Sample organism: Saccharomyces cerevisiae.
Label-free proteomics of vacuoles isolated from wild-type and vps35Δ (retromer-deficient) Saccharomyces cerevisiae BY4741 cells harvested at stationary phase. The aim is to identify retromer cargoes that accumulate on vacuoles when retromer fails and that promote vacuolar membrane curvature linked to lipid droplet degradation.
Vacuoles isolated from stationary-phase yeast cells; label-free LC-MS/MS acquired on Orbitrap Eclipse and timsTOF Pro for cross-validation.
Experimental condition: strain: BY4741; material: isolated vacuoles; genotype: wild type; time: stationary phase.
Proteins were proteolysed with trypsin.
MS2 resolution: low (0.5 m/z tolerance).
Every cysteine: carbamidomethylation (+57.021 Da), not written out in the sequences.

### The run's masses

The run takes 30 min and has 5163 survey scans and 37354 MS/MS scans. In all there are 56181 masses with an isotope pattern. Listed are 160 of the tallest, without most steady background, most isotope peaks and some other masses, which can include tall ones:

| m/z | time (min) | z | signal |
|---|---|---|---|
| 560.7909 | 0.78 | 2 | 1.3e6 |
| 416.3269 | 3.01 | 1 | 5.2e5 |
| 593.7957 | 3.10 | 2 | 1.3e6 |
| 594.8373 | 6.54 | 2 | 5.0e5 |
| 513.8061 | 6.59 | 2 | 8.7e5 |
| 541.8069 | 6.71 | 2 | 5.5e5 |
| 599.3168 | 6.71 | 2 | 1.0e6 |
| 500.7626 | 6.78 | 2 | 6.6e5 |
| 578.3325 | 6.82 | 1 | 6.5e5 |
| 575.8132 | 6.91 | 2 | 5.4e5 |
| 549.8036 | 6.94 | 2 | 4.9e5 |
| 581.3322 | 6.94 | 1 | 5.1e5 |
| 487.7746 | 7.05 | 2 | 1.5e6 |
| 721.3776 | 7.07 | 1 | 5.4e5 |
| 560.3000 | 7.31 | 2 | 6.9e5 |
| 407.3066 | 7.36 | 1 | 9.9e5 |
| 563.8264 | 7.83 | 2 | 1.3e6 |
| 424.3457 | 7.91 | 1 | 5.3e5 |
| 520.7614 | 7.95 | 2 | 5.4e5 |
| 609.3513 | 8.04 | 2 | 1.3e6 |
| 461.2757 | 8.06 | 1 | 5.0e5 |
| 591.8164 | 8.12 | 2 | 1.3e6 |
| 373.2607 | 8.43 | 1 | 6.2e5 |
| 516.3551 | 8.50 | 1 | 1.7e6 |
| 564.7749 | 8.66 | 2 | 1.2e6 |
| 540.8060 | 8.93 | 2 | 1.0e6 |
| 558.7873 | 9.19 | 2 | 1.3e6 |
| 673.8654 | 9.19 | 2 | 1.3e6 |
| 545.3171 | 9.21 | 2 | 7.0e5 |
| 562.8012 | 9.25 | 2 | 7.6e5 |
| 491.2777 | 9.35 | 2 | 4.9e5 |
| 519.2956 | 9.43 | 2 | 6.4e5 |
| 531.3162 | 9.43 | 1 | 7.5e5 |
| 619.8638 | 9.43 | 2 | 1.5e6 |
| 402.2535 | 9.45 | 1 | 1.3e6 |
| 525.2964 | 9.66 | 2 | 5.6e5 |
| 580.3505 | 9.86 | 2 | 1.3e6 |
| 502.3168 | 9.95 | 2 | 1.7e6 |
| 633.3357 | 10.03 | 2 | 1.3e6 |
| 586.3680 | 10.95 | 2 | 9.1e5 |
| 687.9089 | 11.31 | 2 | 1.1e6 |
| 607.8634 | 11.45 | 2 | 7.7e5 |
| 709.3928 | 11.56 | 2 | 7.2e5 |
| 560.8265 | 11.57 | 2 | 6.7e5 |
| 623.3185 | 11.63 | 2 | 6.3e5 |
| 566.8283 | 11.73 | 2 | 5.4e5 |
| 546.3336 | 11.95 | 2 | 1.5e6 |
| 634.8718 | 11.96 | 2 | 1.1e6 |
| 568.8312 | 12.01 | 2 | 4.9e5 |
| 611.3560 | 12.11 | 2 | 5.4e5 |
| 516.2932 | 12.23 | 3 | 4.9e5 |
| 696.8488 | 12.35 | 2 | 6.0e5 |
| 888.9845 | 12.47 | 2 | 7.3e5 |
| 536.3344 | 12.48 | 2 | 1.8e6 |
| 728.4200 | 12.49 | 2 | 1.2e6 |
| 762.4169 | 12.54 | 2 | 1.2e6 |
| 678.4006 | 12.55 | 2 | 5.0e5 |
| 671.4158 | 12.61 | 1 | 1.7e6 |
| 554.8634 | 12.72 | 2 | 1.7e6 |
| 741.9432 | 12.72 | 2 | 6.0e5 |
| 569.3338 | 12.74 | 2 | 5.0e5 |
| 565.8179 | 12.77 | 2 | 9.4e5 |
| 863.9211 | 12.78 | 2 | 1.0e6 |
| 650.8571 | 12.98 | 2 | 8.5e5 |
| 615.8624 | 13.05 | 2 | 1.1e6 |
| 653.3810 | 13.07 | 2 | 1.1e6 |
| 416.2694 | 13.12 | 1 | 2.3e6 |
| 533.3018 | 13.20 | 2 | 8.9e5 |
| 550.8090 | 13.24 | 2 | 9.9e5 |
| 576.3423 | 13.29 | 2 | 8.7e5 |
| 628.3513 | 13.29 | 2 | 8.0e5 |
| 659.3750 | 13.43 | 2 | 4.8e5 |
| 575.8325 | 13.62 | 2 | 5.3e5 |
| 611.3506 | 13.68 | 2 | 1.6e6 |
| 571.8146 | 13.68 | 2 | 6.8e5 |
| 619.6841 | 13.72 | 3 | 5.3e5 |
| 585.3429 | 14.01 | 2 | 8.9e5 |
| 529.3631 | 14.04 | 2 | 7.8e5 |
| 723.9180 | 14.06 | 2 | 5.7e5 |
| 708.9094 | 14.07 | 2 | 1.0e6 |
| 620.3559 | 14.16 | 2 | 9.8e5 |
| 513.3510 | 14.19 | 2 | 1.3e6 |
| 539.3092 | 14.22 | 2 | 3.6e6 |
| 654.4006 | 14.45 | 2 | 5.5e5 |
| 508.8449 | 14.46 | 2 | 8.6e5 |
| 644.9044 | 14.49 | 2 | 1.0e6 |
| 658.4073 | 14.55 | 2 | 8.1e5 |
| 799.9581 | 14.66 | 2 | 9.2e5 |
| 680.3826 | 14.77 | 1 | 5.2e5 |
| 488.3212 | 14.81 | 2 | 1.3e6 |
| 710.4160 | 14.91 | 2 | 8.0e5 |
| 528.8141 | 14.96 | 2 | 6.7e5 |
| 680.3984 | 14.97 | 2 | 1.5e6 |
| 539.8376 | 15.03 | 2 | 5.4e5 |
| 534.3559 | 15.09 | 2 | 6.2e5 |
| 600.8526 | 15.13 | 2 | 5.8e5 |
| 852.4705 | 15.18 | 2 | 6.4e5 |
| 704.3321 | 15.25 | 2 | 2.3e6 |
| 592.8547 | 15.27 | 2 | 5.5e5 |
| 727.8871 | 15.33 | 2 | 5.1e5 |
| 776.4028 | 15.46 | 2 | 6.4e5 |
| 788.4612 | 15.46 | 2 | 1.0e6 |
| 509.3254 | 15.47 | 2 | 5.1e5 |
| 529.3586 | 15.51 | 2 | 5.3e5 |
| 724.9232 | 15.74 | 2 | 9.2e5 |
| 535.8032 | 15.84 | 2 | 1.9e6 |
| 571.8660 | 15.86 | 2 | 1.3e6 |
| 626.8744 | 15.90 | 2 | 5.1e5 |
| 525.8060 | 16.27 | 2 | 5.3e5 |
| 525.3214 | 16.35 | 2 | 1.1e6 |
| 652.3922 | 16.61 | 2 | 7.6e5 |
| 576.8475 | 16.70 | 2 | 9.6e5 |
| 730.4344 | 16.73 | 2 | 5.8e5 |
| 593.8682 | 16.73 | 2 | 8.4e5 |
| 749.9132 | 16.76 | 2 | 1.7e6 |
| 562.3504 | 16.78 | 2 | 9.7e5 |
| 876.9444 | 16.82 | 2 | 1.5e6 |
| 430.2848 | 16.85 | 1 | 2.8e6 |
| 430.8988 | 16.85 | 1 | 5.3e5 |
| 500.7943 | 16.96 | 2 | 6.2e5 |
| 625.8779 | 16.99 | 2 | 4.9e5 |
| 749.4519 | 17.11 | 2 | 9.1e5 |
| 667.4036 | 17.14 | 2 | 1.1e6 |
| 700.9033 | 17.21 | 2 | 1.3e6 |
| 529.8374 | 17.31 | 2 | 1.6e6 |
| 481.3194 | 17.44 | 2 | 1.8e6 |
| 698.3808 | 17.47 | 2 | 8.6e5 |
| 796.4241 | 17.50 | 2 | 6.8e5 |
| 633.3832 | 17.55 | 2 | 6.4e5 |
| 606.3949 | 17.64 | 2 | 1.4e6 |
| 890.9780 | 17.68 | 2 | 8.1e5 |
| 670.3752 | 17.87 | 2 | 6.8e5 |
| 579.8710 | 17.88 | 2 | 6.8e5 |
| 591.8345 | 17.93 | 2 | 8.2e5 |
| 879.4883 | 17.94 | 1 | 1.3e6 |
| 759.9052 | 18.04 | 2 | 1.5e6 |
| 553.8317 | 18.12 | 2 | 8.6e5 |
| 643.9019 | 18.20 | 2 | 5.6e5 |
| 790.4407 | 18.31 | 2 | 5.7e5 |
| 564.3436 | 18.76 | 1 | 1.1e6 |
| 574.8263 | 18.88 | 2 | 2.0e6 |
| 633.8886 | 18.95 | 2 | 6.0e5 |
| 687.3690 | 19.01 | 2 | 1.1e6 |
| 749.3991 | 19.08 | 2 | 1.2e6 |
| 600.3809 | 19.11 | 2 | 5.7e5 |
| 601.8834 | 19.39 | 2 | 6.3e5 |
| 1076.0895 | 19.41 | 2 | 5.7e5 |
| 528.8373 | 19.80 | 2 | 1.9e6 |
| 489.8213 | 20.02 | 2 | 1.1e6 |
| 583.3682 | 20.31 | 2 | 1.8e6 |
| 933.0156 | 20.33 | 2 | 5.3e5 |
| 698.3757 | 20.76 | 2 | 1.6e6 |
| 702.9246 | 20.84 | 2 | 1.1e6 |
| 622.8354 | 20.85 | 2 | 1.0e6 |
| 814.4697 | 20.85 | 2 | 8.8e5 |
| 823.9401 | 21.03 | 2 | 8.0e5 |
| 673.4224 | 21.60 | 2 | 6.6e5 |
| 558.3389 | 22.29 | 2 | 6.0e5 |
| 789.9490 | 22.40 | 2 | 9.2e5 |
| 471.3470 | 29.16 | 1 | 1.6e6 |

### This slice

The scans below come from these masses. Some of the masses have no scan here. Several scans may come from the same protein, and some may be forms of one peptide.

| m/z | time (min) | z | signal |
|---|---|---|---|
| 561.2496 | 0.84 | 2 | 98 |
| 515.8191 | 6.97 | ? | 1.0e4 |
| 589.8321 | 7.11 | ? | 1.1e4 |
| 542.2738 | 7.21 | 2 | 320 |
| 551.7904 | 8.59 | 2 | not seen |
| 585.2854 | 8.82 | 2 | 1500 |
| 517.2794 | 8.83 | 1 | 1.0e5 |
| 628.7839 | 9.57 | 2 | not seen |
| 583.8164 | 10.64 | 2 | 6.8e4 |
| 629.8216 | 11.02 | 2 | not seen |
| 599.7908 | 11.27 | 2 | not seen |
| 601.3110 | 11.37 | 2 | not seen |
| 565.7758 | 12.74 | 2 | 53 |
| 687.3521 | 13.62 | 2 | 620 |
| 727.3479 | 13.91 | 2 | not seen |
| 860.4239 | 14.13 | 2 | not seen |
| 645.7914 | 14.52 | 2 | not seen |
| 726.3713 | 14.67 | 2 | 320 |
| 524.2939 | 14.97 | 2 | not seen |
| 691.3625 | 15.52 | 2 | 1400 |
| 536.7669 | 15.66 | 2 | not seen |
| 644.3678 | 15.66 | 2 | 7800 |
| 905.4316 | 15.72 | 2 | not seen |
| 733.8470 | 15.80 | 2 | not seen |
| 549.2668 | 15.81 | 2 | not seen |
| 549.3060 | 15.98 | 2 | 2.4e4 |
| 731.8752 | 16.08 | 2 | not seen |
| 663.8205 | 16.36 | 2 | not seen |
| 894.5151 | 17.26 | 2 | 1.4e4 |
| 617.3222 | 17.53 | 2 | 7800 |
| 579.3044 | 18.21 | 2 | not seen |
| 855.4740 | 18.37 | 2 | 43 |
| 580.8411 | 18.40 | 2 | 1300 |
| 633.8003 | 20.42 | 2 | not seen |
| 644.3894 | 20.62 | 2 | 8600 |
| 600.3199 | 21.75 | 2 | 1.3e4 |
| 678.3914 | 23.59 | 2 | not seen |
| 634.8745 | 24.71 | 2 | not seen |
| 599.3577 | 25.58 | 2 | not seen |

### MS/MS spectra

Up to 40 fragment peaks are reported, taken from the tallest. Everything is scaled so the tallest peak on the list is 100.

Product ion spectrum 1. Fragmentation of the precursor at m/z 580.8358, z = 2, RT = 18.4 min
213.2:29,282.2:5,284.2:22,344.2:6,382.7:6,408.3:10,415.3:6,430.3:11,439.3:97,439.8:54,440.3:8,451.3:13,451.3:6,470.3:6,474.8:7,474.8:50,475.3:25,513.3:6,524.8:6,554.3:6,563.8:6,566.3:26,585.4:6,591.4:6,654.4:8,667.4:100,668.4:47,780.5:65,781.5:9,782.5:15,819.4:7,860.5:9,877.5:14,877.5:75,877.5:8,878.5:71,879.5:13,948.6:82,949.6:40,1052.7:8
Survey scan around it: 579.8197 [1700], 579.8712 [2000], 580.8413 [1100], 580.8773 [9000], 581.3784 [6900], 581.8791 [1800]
Call: IVAPLTDRYI [very high, 99%]
Assigned peaks: 213.2 is b2, 284.2 is b3, 430.3 is y7-H2O++, 439.3 is y7++, 451.3 is y3, 474.8 is y8++, 566.3 is y4, 667.4 is y5, 668.4 is y5 isotope, 780.5 is y6, 781.5 is y6 isotope, 860.5 is y7-NH3, 877.5 is y7, 948.6 is y8, 949.6 is y8 isotope

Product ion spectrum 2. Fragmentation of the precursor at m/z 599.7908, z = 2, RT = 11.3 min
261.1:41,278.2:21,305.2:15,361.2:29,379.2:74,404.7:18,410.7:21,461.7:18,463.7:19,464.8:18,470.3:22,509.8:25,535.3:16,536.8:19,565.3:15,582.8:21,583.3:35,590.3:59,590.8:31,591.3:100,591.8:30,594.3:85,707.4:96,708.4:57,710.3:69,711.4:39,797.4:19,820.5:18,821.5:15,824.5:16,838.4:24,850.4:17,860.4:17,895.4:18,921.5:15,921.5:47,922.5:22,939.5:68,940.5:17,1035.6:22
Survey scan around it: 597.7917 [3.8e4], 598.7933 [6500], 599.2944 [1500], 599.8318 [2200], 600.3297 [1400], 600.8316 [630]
Call: YNTLIEM(+15.99)NGK [very high, 99%]
Assigned peaks: 261.1 is b2-NH3, 278.2 is b2, 361.2 is b3-H2O, 379.2 is b3, 410.7 is y7++, 590.8 is precursor-H2O++, 594.3 is y5, 707.4 is y6, 708.4 is y6 isotope, 820.5 is y7, 921.5 is y8, 922.5 is y8 isotope, 1035.6 is y9

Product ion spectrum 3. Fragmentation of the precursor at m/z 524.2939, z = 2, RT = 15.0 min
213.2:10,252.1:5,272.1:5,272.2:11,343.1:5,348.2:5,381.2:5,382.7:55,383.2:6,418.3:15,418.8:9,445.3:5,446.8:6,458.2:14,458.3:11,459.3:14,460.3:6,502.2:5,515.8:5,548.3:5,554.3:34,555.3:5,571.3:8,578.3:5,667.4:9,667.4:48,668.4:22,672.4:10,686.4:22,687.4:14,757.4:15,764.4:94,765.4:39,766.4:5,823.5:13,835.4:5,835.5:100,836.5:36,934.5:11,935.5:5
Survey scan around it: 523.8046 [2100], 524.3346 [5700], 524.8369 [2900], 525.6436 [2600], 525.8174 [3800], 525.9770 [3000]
Compared with scan 1, the neutral mass is about 113.08 Da lighter. Shared peaks include scan 1's b2. Shifted by that mass, divided by the ion's charge: scan 1's y5 to 554.3 (y4 here), y6 to 667.4 (y5 here), y7 to 764.4 (y6 here), y7++ to 382.7 (y6++ here), y8 to 835.5 (y7 here).
Call: IVAPLTDRY [very high, 99%]
Assigned peaks: 213.2 is b2, 381.2 is b4, 382.7 is y6++, 418.3 is y7++, 554.3 is y4, 555.3 is y4 isotope, 667.4 is y5, 668.4 is y5 isotope, 764.4 is y6, 765.4 is y6 isotope, 835.5 is y7, 836.5 is y7 isotope, 934.5 is y8, 935.5 is y8 isotope

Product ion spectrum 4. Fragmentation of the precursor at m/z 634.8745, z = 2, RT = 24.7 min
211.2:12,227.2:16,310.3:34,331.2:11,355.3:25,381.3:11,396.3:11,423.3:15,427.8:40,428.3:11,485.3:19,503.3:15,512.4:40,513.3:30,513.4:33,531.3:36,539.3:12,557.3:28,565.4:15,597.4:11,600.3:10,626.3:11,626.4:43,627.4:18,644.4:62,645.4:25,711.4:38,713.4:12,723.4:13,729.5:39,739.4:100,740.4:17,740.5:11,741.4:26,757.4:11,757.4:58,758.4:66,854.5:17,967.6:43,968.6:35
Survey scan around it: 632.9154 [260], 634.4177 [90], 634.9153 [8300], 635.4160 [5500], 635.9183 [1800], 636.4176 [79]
Call: LIQSDSIPLVLA [very high, 99%]
Assigned peaks: 227.2 is b2, 355.3 is b3, 512.4 is y5, 539.3 is b5-H2O, 557.3 is b5, 644.4 is b6, 645.4 is b6 isotope, 739.4 is b7-H2O, 757.4 is b7, 854.5 is b8, 967.6 is b9

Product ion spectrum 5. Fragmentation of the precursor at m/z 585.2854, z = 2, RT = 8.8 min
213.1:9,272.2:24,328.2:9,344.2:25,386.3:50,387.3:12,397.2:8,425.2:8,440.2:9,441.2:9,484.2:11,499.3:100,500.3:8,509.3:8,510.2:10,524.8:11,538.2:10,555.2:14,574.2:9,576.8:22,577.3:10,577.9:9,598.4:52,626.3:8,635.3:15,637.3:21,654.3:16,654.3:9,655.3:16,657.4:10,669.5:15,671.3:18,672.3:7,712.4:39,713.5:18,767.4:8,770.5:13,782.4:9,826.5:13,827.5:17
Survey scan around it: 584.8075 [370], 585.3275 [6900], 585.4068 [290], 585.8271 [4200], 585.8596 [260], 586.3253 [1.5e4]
Call: DNNNNVINPR [very high, 99%]
Assigned peaks: 213.1 is b2-NH3, 272.2 is y2, 344.2 is b3, 386.3 is y3, 387.3 is y3 isotope, 440.2 is b4-H2O, 499.3 is y4, 500.3 is y4 isotope, 555.2 is b5-NH3, 598.4 is y5, 654.3 is b6-NH3, 671.3 is b6, 672.3 is b6 isotope, 712.4 is y6, 713.5 is y6 isotope, 767.4 is b7-NH3, 826.5 is y7

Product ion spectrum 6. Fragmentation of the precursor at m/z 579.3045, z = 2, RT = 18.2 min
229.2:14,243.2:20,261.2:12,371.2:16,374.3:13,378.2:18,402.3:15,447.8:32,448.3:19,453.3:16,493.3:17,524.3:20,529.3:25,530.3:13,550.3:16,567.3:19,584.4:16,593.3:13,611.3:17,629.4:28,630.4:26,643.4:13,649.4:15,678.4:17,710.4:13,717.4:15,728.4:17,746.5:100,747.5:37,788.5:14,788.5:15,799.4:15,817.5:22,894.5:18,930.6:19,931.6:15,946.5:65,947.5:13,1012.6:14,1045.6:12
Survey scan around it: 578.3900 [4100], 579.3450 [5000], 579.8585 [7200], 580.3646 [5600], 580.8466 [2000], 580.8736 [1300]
Call: unidentified

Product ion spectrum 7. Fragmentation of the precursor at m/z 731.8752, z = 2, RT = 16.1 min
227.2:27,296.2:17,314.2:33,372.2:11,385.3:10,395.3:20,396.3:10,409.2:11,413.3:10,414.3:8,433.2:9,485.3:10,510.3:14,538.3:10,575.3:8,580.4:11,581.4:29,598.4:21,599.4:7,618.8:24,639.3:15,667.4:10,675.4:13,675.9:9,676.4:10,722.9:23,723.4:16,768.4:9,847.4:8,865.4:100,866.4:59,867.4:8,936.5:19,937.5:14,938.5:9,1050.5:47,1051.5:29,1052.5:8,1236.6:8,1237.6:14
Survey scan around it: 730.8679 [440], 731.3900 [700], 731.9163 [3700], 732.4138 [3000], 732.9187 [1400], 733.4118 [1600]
Call: ILSVNAPETEFDK [very high, 99%]
Assigned peaks: 227.2 is b2, 296.2 is b3-H2O, 314.2 is b3, 385.3 is a4, 395.3 is b4-H2O, 409.2 is y3, 413.3 is b4, 433.2 is y7++, 510.3 is b5-NH3, 538.3 is y4, 575.3 is y10++, 580.4 is b6-H2O, 581.4 is b6-NH3, 598.4 is b6, 599.4 is b6 isotope, 618.8 is y11++, 639.3 is y5, 675.4 is y12++, 722.9 is precursor-H2O++, 768.4 is y6, 847.4 is y7-H2O, 865.4 is y7, 866.4 is y7 isotope, 936.5 is y8, 937.5 is y8 isotope, 1050.5 is y9, 1051.5 is y9 isotope, 1236.6 is y11

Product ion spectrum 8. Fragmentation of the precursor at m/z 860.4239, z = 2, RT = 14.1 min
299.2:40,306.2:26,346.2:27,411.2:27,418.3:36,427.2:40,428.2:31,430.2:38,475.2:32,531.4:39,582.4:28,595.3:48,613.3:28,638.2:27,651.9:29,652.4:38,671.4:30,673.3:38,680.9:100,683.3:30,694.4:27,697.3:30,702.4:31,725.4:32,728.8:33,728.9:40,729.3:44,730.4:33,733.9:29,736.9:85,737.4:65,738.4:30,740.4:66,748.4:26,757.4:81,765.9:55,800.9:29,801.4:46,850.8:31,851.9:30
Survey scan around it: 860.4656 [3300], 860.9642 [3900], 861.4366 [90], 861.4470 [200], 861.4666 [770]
Call: KTDANNISESEIGIGAT [low, 40%]; anything else [low, 60%]
Assigned peaks: 418.3 is y5, 531.4 is y6, 651.9 is b12++, 740.4 is b7-NH3, 757.4 is b7, 800.9 is b16++

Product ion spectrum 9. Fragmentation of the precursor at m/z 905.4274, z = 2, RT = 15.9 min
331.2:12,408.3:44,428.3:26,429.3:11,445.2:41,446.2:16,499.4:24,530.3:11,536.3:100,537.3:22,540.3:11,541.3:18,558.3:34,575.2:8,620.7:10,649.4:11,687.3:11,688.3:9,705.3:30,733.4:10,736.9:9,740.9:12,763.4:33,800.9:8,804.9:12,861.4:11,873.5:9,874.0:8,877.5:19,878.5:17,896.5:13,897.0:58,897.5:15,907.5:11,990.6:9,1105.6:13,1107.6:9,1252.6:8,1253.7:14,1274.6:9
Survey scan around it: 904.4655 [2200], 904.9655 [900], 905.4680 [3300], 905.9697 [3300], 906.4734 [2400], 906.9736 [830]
Call: SDQNLM(+15.99)DLNNIQFNK [very high, 99%]
Assigned peaks: 331.2 is b3, 408.3 is y3, 445.2 is b4, 446.2 is b4 isotope, 530.3 is a5, 536.3 is y4, 537.3 is y4 isotope, 540.3 is b5-H2O, 541.3 is b5-NH3, 558.3 is b5, 649.4 is y5, 687.3 is b6-H2O, 705.3 is b6, 763.4 is y6, 877.5 is y7, 896.5 is precursor-H2O++, 990.6 is y8, 1105.6 is y9, 1252.6 is y10, 1274.6 is b11

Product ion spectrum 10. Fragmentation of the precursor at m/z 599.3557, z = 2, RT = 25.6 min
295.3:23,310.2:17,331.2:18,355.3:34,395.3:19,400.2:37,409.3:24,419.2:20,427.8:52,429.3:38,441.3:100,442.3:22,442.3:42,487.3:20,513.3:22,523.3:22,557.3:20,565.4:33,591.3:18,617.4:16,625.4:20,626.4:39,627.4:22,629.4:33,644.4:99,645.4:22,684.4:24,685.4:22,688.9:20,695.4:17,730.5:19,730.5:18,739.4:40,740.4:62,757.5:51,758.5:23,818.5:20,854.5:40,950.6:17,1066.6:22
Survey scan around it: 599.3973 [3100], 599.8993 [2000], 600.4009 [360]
Compared with scan 4, the neutral mass is about 71.04 Da lighter. Recurring here: that scan's b3, b5, b6, b7 and b8. Shifted by that mass: that scan's y5 to 441.3 (y4 here).
Call: LIQSDSIPLVL [very high, 99%]
Assigned peaks: 355.3 is b3, 441.3 is y4, 442.3 is b4, 557.3 is b5, 626.4 is b6-H2O, 644.4 is b6, 645.4 is b6 isotope, 739.4 is b7-H2O, 740.4 is b7-NH3, 757.5 is b7, 758.5 is b7 isotope, 854.5 is b8, 950.6 is b9-NH3, 1066.6 is b10

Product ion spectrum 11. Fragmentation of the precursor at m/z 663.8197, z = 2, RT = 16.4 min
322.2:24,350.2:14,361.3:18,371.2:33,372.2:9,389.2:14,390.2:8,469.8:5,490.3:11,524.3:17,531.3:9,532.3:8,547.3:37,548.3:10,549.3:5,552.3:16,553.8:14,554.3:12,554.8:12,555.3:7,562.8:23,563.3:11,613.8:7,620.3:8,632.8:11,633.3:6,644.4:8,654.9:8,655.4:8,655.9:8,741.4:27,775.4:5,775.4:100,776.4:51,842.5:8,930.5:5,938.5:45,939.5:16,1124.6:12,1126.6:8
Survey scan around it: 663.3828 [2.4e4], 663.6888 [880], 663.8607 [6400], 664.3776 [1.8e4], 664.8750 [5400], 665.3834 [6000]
Call: TTWYLDGESVR [very high, 99%]
Assigned peaks: 361.3 is y3 or a3, 371.2 is b3-H2O, 372.2 is b3-H2O isotope, 389.2 is b3, 469.8 is y8++, 490.3 is y4, 524.3 is a4, 547.3 is y5, 548.3 is y5 isotope, 552.3 is b4, 553.8 is y9-H2O++, 562.8 is y9++, 644.4 is y6-H2O, 654.9 is precursor-H2O++, 775.4 is y7, 776.4 is y7 isotope, 938.5 is y8, 939.5 is y8 isotope, 1124.6 is y9

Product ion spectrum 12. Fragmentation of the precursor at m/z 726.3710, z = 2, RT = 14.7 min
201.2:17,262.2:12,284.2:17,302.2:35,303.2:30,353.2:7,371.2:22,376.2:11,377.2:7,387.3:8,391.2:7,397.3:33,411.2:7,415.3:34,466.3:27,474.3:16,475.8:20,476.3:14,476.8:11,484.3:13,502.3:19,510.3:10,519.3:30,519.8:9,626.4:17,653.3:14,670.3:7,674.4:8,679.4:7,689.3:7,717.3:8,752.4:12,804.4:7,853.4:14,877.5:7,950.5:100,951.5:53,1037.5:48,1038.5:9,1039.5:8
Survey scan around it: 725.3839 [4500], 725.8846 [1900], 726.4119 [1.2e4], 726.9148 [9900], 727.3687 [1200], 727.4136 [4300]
Call: SITLSPTVNYNDK [very high, 99%]
Assigned peaks: 201.2 is b2, 262.2 is y2, 284.2 is b3-H2O, 302.2 is b3, 376.2 is y3, 387.3 is a4, 397.3 is b4-H2O, 415.3 is b4, 474.3 is a5, 475.8 is y8++, 484.3 is b5-H2O, 502.3 is b5, 510.3 is y9-H2O++, 519.3 is y9++, 626.4 is y11++, 653.3 is y5, 717.3 is precursor-H2O++, 752.4 is y6, 853.4 is y7, 950.5 is y8, 951.5 is y8 isotope, 1037.5 is y9, 1038.5 is y9 isotope

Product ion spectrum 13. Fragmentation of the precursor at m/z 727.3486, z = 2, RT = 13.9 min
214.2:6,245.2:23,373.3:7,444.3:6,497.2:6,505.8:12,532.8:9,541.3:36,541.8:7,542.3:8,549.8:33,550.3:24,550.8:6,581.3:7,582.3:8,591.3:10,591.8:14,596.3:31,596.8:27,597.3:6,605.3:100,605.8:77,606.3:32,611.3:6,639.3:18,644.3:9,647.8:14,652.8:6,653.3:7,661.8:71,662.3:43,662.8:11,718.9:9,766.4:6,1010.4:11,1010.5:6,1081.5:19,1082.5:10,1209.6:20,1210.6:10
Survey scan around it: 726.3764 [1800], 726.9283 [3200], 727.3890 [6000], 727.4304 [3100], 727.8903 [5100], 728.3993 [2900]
Call: TVNEHANDEAQLL [very high, 99%]
Assigned peaks: 245.2 is y2, 373.3 is y3, 505.8 is y9++ or b9++, 541.3 is b10++, 581.3 is b5, 605.3 is b11++, 652.8 is b12-H2O++, 661.8 is b12++, 766.4 is b7, 1010.4 is b9 or y9, 1081.5 is b10, 1082.5 is b10 isotope, 1209.6 is b11, 1210.6 is b11 isotope

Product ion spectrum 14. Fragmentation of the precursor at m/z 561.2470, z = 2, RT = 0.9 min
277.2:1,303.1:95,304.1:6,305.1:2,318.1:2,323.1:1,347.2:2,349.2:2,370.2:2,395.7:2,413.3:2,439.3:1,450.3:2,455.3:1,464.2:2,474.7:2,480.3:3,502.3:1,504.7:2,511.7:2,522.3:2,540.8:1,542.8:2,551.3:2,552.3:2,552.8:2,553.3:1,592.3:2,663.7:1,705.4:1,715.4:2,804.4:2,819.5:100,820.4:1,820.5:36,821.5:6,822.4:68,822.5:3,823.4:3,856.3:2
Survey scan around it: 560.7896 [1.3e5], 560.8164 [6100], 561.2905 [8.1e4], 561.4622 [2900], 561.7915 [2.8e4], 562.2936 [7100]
Call: not identified

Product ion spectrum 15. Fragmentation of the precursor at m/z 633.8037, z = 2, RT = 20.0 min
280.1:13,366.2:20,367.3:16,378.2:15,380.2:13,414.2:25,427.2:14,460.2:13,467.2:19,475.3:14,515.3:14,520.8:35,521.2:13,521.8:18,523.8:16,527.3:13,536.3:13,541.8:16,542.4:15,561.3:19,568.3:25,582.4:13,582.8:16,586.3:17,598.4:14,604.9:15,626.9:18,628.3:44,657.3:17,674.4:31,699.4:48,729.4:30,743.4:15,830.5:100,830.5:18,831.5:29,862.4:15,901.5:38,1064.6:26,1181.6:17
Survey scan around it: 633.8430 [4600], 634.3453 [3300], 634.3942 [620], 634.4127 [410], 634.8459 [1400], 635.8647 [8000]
Call: SDYATFEHIAL [very high, 99%]
Assigned peaks: 366.2 is b3, 523.8 is y9-H2O++ or b9-H2O++, 568.3 is b10++, 582.4 is y5, 657.3 is a6, 729.4 is y6, 830.5 is y7, 901.5 is y8, 1064.6 is y9

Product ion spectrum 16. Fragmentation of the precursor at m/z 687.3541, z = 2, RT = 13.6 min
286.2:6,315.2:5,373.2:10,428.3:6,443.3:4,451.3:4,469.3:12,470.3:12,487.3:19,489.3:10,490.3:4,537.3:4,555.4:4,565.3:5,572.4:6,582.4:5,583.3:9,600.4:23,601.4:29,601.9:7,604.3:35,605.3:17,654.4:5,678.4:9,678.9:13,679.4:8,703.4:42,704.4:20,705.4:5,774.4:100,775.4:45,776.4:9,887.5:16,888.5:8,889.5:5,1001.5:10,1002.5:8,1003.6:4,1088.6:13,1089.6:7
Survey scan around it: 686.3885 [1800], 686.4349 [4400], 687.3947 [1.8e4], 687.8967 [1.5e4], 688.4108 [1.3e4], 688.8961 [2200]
Call: TALSNIAVDEANR [very high, 99%]
Assigned peaks: 286.2 is b3, 373.2 is b4, 469.3 is b5-H2O, 487.3 is b5, 489.3 is y4, 572.4 is a6, 582.4 is b6-H2O, 583.3 is b6-NH3, 600.4 is b6, 601.4 is y11++, 604.3 is y5, 605.3 is y5 isotope, 654.4 is b7-NH3, 678.4 is precursor-H2O++, 703.4 is y6, 704.4 is y6 isotope, 774.4 is y7, 775.4 is y7 isotope, 887.5 is y8, 888.5 is y8 isotope, 1001.5 is y9, 1088.6 is y10, 1089.6 is y10 isotope

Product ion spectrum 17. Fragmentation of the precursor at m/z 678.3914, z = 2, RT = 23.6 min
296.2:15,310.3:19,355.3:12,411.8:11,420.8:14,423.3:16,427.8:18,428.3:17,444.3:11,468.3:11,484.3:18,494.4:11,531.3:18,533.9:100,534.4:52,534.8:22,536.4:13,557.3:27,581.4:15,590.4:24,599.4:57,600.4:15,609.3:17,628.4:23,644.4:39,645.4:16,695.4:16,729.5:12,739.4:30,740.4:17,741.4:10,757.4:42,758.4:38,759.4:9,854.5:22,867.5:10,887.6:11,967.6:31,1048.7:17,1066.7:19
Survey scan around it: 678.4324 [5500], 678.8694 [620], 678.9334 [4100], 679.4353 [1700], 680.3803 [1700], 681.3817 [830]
Against scan 4, this peptide measures about 87.03 Da heavier. The peaks in common include scan 4's b3, b5, b6, b7, b8 and b9. Moved by the same mass: scan 4's y5 to 599.4 (y6 here).
Call: LIQSDSIPLVLAS [very high, 99%]
Assigned peaks: 355.3 is b3, 484.3 is y5-H2O, 557.3 is b5, 581.4 is y6-H2O, 599.4 is y6, 600.4 is y6 isotope, 644.4 is b6, 645.4 is b6 isotope, 729.5 is a7, 739.4 is b7-H2O, 757.4 is b7, 854.5 is b8, 967.6 is b9, 1048.7 is b10-H2O, 1066.7 is b10

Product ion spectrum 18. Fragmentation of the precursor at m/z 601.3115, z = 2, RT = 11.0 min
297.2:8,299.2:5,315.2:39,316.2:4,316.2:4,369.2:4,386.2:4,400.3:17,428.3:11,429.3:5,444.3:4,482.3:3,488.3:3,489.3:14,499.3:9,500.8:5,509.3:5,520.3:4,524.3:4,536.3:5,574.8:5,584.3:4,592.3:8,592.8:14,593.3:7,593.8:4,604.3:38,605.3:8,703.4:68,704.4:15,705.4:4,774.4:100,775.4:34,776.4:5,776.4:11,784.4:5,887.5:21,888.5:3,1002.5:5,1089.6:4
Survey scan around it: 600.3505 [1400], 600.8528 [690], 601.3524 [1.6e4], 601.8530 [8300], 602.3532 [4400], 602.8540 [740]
Relative to scan 16, this peptide measures about 172.09 Da lighter. Recurring here: scan 16's y4, y5, y6, y7 and y8. Moved by the same mass: scan 16's b5 to 315.2 (b3 here), b6 to 428.3 (b4 here).
Call: LSNIAVDEANR [very high, 99%]
Assigned peaks: 297.2 is b3-H2O, 315.2 is b3, 400.3 is a4, 428.3 is b4, 444.3 is y8++, 482.3 is b5-NH3, 489.3 is y4, 499.3 is b5, 592.3 is precursor-H2O++, 604.3 is y5, 605.3 is y5 isotope, 703.4 is y6, 704.4 is y6 isotope, 774.4 is y7, 775.4 is y7 isotope, 887.5 is y8, 888.5 is y8 isotope

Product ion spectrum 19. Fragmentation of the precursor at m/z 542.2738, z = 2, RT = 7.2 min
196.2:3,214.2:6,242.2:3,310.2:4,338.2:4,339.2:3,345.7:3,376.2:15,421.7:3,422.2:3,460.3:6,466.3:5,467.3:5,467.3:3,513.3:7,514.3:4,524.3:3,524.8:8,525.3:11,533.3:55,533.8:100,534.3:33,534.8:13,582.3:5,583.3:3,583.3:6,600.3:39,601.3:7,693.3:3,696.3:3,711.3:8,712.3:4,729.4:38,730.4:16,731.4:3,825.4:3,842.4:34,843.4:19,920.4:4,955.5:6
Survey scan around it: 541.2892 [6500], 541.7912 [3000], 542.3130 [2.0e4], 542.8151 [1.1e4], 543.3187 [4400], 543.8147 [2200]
Call: QLLESHNDK [very high, 99%]
Assigned peaks: 214.2 is a2, 242.2 is b2, 338.2 is b3-NH3, 376.2 is y3, 421.7 is y7++, 466.3 is b4-H2O, 513.3 is y4, 533.3 is precursor-H2O++, 582.3 is y5-H2O, 583.3 is y5-NH3, 600.3 is y5, 601.3 is y5 isotope, 711.3 is y6-H2O, 729.4 is y6, 730.4 is y6 isotope, 825.4 is y7-NH3, 842.4 is y7, 843.4 is y7 isotope, 920.4 is b8-NH3, 955.5 is y8

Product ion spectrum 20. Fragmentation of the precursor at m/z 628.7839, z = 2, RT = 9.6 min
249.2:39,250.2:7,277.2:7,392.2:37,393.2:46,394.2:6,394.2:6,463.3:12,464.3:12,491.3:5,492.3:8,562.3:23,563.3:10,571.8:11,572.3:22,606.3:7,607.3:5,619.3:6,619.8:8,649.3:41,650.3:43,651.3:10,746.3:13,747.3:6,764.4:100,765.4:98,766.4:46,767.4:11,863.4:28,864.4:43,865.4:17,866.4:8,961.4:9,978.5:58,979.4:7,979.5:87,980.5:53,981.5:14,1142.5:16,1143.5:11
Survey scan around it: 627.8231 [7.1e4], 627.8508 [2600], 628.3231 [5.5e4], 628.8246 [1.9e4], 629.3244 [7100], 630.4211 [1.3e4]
Call: NYTLDWAMDK [very high, 99%]
Assigned peaks: 393.2 is y3, 394.2 is y3 isotope, 492.3 is b4, 571.8 is y9++, 607.3 is b5, 619.8 is precursor-H2O++, 650.3 is y5, 651.3 is y5 isotope, 765.4 is y6, 766.4 is y6 isotope, 864.4 is b7, 865.4 is b7 isotope, 961.4 is y8-H2O, 978.5 is b8-NH3, 979.5 is y8, 980.5 is y8 isotope, 1142.5 is y9, 1143.5 is y9 isotope

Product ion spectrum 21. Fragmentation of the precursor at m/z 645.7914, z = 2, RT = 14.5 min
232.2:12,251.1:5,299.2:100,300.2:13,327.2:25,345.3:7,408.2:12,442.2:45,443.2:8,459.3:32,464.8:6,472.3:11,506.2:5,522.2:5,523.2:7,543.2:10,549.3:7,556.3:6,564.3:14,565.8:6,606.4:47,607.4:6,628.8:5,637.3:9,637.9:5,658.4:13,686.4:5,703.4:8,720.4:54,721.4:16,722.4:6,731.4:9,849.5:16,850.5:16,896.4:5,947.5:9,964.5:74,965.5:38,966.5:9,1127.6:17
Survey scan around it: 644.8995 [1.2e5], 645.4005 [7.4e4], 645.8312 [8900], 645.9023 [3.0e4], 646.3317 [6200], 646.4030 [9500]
Call: YYDENFNLGR [very high, 99%]
Assigned peaks: 232.2 is y2, 299.2 is a2, 327.2 is b2, 345.3 is y3, 442.2 is b3, 443.2 is b3 isotope, 459.3 is y4, 543.2 is a4, 564.3 is y9++, 606.4 is y5, 607.4 is y5 isotope, 703.4 is y6-NH3, 720.4 is y6, 721.4 is y6 isotope, 849.5 is y7, 947.5 is y8-NH3, 964.5 is y8, 965.5 is y8 isotope, 1127.6 is y9

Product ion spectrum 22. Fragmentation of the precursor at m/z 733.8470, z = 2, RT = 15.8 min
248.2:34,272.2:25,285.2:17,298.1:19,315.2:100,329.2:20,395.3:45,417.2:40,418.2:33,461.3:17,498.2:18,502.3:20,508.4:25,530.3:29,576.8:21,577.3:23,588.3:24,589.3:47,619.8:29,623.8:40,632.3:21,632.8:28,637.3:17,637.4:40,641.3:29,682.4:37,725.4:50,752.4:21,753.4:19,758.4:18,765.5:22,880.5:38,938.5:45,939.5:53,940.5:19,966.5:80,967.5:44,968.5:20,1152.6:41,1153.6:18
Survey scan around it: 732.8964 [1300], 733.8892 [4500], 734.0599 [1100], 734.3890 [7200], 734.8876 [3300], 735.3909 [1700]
Call: NAEWSNQELFTK [very high, 99%]
Assigned peaks: 248.2 is y2, 298.1 is b3-NH3, 315.2 is b3, 395.3 is y3, 508.4 is y4, 576.8 is y9++, 588.3 is b5, 632.3 is y10-H2O++, 637.4 is y5, 641.3 is y10++, 765.5 is y6, 966.5 is y8, 967.5 is y8 isotope, 1152.6 is y9, 1153.6 is y9 isotope

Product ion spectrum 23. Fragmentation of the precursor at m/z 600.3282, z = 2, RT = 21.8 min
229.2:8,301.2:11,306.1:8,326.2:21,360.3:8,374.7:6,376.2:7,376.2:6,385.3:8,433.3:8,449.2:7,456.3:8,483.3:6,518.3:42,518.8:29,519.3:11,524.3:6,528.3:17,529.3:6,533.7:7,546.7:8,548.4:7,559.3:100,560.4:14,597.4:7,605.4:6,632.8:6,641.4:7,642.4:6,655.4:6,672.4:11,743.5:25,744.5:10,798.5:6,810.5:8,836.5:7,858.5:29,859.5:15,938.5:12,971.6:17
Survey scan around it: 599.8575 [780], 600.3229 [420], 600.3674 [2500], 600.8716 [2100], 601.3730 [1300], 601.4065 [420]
Call: DLLDAIPDISK [very high, 99%]
Assigned peaks: 229.2 is b2, 528.3 is b5, 529.3 is b5 isotope, 559.3 is y5, 560.4 is y5 isotope, 641.4 is b6, 655.4 is y6-NH3, 672.4 is y6, 743.5 is y7, 744.5 is y7 isotope, 836.5 is b8-NH3, 858.5 is y8, 859.5 is y8 isotope, 938.5 is a9, 971.6 is y9

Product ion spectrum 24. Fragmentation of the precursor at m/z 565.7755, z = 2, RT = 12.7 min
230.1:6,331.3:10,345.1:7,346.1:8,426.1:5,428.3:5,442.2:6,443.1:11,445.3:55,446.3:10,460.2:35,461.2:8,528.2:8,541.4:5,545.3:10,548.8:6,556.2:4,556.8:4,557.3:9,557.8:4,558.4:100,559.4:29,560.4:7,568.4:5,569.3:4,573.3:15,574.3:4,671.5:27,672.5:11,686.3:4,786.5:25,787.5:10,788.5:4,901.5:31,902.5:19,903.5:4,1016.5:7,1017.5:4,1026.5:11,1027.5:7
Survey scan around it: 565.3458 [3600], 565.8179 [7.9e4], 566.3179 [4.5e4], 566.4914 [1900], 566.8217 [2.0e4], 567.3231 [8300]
Call: NDDDIINGVR [very high, 99%]
Assigned peaks: 230.1 is b2, 331.3 is y3, 345.1 is b3, 428.3 is y4-NH3, 442.2 is b4-H2O, 443.1 is b4-NH3, 445.3 is y4, 446.3 is y4 isotope, 460.2 is b4, 461.2 is b4 isotope, 541.4 is y5-NH3, 545.3 is a5, 556.2 is b5-NH3, 556.8 is precursor-H2O++, 558.4 is y5, 559.4 is y5 isotope, 573.3 is b5, 574.3 is b5 isotope, 671.5 is y6, 672.5 is y6 isotope, 686.3 is b6, 786.5 is y7, 787.5 is y7 isotope, 901.5 is y8, 902.5 is y8 isotope, 1016.5 is y9, 1017.5 is y9 isotope

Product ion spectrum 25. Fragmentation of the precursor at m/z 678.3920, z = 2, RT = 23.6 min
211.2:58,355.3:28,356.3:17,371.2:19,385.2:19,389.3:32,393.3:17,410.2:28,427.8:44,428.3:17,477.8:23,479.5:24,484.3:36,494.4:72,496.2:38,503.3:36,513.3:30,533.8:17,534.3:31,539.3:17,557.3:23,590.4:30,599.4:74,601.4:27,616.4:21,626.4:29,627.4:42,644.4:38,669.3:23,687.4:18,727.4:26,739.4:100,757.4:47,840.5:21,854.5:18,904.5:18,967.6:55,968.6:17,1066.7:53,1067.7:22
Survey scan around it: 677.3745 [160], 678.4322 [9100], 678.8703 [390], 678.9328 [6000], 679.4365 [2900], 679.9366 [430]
Same precursor as scan 17 and at about the same time. Recurring here: scan 17's b3, b5, b6, b7, b8, b9, b10 and y6.
Call: LIQSDSIPLVLAS [very high, 99%]
Assigned peaks: 355.3 is b3, 371.2 is y4-H2O, 389.3 is y4, 539.3 is b5-H2O, 557.3 is b5, 599.4 is y6, 616.4 is a6, 626.4 is b6-H2O, 627.4 is b6-NH3, 644.4 is b6, 669.3 is precursor-H2O++, 739.4 is b7-H2O, 757.4 is b7, 854.5 is b8, 967.6 is b9, 968.6 is b9 isotope, 1066.7 is b10, 1067.7 is b10 isotope

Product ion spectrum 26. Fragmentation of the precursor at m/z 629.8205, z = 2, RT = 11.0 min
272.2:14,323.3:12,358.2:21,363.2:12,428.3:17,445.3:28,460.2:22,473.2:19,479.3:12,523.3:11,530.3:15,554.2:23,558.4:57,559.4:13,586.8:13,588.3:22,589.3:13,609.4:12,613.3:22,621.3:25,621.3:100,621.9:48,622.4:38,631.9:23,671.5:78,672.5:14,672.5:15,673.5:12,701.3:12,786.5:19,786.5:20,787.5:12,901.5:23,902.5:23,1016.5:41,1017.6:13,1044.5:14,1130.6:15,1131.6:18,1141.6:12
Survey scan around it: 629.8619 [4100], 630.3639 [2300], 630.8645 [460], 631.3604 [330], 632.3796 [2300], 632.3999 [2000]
Against scan 24, the neutral mass is about 128.09 Da heavier. Recurring here: scan 24's y4, y5, y6, y7, y8 and y9. Shifted by that mass: that scan's b2 to 358.2 (b3 here), b3 to 473.2 (b4 here), b4 to 588.3 (b5 here), b5 to 701.3 (b6 here).
Call: KNDDDIINGVR [very high, 99%]
Assigned peaks: 358.2 is b3, 428.3 is y4-NH3, 445.3 is y4, 473.2 is b4, 558.4 is y5, 559.4 is y5 isotope, 588.3 is b5, 671.5 is y6, 672.5 is y6 isotope, 701.3 is b6, 786.5 is y7, 787.5 is y7 isotope, 901.5 is y8, 1016.5 is y9, 1017.6 is y9 isotope, 1130.6 is y10

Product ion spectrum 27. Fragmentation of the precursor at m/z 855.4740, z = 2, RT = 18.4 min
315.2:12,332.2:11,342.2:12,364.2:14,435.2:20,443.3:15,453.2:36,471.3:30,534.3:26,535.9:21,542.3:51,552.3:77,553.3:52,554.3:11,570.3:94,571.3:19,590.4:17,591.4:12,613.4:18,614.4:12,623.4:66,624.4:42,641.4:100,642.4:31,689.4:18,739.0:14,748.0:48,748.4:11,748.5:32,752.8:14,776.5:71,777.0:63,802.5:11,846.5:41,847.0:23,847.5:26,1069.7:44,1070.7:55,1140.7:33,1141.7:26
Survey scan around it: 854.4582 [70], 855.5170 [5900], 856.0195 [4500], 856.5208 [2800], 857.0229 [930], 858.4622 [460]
Call: ASGPGTVAPGLIVNSELK [high, 90%]
Assigned peaks: 342.2 is a5, 443.3 is a6, 453.2 is b6-H2O, 471.3 is b6, 542.3 is a7, 552.3 is b7-H2O, 570.3 is b7, 571.3 is b7 isotope, 590.4 is y5, 613.4 is a8, 623.4 is b8-H2O, 641.4 is b8, 642.4 is b8 isotope, 689.4 is y6, 739.0 is y15-H2O++, 748.0 is y15++, 776.5 is y16++, 802.5 is y7, 846.5 is precursor-H2O++, 1069.7 is y10, 1140.7 is y11, 1141.7 is y11 isotope

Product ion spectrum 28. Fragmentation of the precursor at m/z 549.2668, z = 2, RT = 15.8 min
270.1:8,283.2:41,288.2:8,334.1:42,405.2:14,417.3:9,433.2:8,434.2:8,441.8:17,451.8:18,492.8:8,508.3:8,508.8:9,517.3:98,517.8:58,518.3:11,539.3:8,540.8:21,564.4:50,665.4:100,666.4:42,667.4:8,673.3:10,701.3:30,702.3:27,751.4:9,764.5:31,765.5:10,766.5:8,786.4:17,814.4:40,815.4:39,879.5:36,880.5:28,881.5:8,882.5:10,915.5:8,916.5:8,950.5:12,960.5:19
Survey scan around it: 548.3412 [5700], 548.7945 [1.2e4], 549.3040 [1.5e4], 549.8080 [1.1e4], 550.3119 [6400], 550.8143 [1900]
Call: M(+15.99)ADVTFERL [very high, 99%]
Assigned peaks: 270.1 is y2-H2O, 288.2 is y2, 334.1 is b3, 405.2 is a4, 417.3 is y3, 433.2 is b4, 564.4 is y4, 665.4 is y5, 666.4 is y5 isotope, 764.5 is y6, 765.5 is y6 isotope, 879.5 is y7, 950.5 is y8

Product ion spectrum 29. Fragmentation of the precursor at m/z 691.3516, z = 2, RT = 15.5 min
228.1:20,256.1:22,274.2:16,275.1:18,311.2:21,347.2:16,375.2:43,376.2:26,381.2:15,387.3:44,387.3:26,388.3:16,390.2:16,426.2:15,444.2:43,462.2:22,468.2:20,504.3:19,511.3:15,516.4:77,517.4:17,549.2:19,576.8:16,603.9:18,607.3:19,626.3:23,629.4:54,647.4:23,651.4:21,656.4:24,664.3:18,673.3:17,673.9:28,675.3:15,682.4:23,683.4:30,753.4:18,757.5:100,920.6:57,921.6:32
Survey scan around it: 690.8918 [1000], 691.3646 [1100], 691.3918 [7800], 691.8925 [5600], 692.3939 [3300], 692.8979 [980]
Call: ASDTSYQLEIVR [very high, 99%]
Assigned peaks: 256.1 is b3-H2O, 274.2 is b3 or y2, 347.2 is a4, 375.2 is b4, 387.3 is y3, 444.2 is b5-H2O, 462.2 is b5, 504.3 is y8++, 516.4 is y4, 517.4 is y4 isotope, 607.3 is b6-H2O, 629.4 is y5, 682.4 is precursor-H2O++, 753.4 is b7, 757.5 is y6, 920.6 is y7, 921.6 is y7 isotope

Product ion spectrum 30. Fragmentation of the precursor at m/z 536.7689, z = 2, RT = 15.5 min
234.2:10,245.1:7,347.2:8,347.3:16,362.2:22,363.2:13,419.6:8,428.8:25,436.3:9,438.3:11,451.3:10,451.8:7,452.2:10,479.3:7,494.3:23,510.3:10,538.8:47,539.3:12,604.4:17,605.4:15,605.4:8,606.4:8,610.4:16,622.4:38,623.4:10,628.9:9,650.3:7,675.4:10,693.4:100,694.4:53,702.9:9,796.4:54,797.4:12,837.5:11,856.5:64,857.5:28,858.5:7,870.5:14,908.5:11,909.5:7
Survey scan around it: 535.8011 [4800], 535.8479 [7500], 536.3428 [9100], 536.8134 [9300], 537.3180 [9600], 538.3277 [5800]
Call: DTYAQFLSK [very high, 99%]
Assigned peaks: 234.2 is y2, 347.3 is y3, 362.2 is b3-H2O, 428.8 is y7++, 451.3 is b4, 479.3 is y8++, 494.3 is y4, 604.4 is y5-H2O, 622.4 is y5, 623.4 is y5 isotope, 675.4 is y6-H2O, 693.4 is y6, 694.4 is y6 isotope, 856.5 is y7, 857.5 is y7 isotope

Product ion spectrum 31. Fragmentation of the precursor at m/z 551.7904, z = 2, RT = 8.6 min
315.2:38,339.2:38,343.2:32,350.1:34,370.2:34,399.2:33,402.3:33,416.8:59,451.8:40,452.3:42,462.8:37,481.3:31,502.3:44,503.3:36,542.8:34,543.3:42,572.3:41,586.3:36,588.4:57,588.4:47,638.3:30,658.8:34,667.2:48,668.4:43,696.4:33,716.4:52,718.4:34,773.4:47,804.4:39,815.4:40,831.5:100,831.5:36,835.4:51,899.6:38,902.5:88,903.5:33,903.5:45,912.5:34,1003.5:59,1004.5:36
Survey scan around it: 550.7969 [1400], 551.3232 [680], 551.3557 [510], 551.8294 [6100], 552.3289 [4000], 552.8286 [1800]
Call: VTADQGEALAK [very high, 99%]
Assigned peaks: 402.3 is y4, 451.8 is y9++, 502.3 is y10++, 542.8 is precursor-H2O++, 572.3 is b6, 588.4 is y6, 716.4 is y7, 831.5 is y8, 902.5 is y9, 903.5 is y9 isotope, 1003.5 is y10, 1004.5 is y10 isotope

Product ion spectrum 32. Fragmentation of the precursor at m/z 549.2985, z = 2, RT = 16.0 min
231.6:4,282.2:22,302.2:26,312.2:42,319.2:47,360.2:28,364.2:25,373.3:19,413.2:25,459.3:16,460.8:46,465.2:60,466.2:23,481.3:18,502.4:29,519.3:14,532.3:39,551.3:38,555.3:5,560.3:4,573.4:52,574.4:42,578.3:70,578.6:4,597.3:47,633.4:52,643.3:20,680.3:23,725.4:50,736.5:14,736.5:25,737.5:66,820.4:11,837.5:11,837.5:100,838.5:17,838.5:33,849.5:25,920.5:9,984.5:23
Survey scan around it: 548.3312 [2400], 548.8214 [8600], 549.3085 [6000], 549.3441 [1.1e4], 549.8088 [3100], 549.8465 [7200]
Call: IM(+15.99)TYAEILK [very high, 99%]
Assigned peaks: 373.3 is y3, 502.4 is y4, 555.3 is y5-H2O, 573.4 is y5, 578.3 is b5-H2O, 725.4 is b6, 736.5 is y6, 820.4 is b7-H2O or y7-NH3, 837.5 is y7, 984.5 is y8

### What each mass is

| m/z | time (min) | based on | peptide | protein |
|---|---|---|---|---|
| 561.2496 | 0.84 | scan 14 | not assigned | - |
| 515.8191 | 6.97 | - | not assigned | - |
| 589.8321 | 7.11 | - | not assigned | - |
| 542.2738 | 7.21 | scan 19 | QLLESHNDK | VAC8 |
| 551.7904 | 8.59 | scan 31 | VTADQGEALAK | SEC4 |
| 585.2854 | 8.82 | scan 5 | DNNNNVINPR | SSM4 |
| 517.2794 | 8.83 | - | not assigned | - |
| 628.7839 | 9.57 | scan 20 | NYTLDWAMDK | CRH1 |
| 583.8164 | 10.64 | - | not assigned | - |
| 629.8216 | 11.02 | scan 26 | KNDDDIINGVR | VAC8 |
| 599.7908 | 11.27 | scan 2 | YNTLIEM(+15.99)NGK | VPS27 |
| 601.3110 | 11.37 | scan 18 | LSNIAVDEANR | VAC8 |
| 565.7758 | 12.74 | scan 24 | NDDDIINGVR | VAC8 |
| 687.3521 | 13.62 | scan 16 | TALSNIAVDEANR | VAC8 |
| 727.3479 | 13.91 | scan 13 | TVNEHANDEAQLL | SEC4 |
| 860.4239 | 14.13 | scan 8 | KTDANNISESEIGIGAT (only a guess) | SEC23, if the peptide is right |
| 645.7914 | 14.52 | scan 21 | YYDENFNLGR | VPS30 |
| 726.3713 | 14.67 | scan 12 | SITLSPTVNYNDK | VPS30 |
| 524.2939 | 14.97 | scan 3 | IVAPLTDRY | YOP1 |
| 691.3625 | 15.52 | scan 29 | ASDTSYQLEIVR | VAC8 |
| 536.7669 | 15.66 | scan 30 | DTYAQFLSK | VPS30 |
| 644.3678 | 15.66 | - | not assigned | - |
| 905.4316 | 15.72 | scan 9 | SDQNLM(+15.99)DLNNIQFNK | VPS30 |
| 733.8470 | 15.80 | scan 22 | NAEWSNQELFTK | SSM4 |
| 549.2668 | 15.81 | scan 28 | M(+15.99)ADVTFERL | VAC8 |
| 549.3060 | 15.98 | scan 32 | IM(+15.99)TYAEILK | YDR338C |
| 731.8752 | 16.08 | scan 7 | ILSVNAPETEFDK | YIL108W |
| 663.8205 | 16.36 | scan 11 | TTWYLDGESVR | CRH1 |
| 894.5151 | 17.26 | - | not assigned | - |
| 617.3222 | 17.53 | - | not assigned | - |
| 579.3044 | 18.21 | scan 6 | not assigned | - |
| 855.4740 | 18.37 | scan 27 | ASGPGTVAPGLIVNSELK | SEC23 |
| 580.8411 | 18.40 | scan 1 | IVAPLTDRYI | YOP1 |
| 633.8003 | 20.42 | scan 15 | SDYATFEHIAL | VAC8 |
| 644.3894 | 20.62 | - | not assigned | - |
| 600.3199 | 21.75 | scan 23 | DLLDAIPDISK | ASP1 |
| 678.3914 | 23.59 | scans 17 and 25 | LIQSDSIPLVLAS | VAC8 |
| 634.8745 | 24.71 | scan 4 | LIQSDSIPLVLA | VAC8 |
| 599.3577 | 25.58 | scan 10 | LIQSDSIPLVL | VAC8 |

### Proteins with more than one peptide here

- Scans 1 and 3: 2 peptides of Protein YOP1 (YOP1, Q12402). These scans cover residues 143-152 of its 180 residues.
- Scans 4, 10, 15, 16, 17, 18, 19, 24, 25, 26, 28 and 29: 11 peptides of Vacuolar protein 8 (VAC8, P39968). These scans cover residues 230-242, 279-290, 300-312, 475-485, 490-498, 504-514 and 516-524 of its 578 residues.
- Scans 5 and 22: 2 peptides of ERAD-associated E3 ubiquitin-protein ligase DOA10 (SSM4, P40318). These scans cover residues 292-301 and 854-865 of its 1319 residues.
- Scans 9, 12, 21 and 30: 4 peptides of Vacuolar protein sorting-associated protein 30 (VPS30, Q02948). These scans cover residues 205-213, 284-298, 419-428 and 540-552 of its 557 residues.
- Scans 11 and 20: 2 peptides of Congo red hypersensitive protein 1 (CRH1, P53301). These scans cover residues 177-197 of its 507 residues.
- Scans 13 and 31: 2 peptides of Ras-related protein SEC4 (SEC4, P07560). These scans cover residues 117-129 and 142-152 of its 215 residues.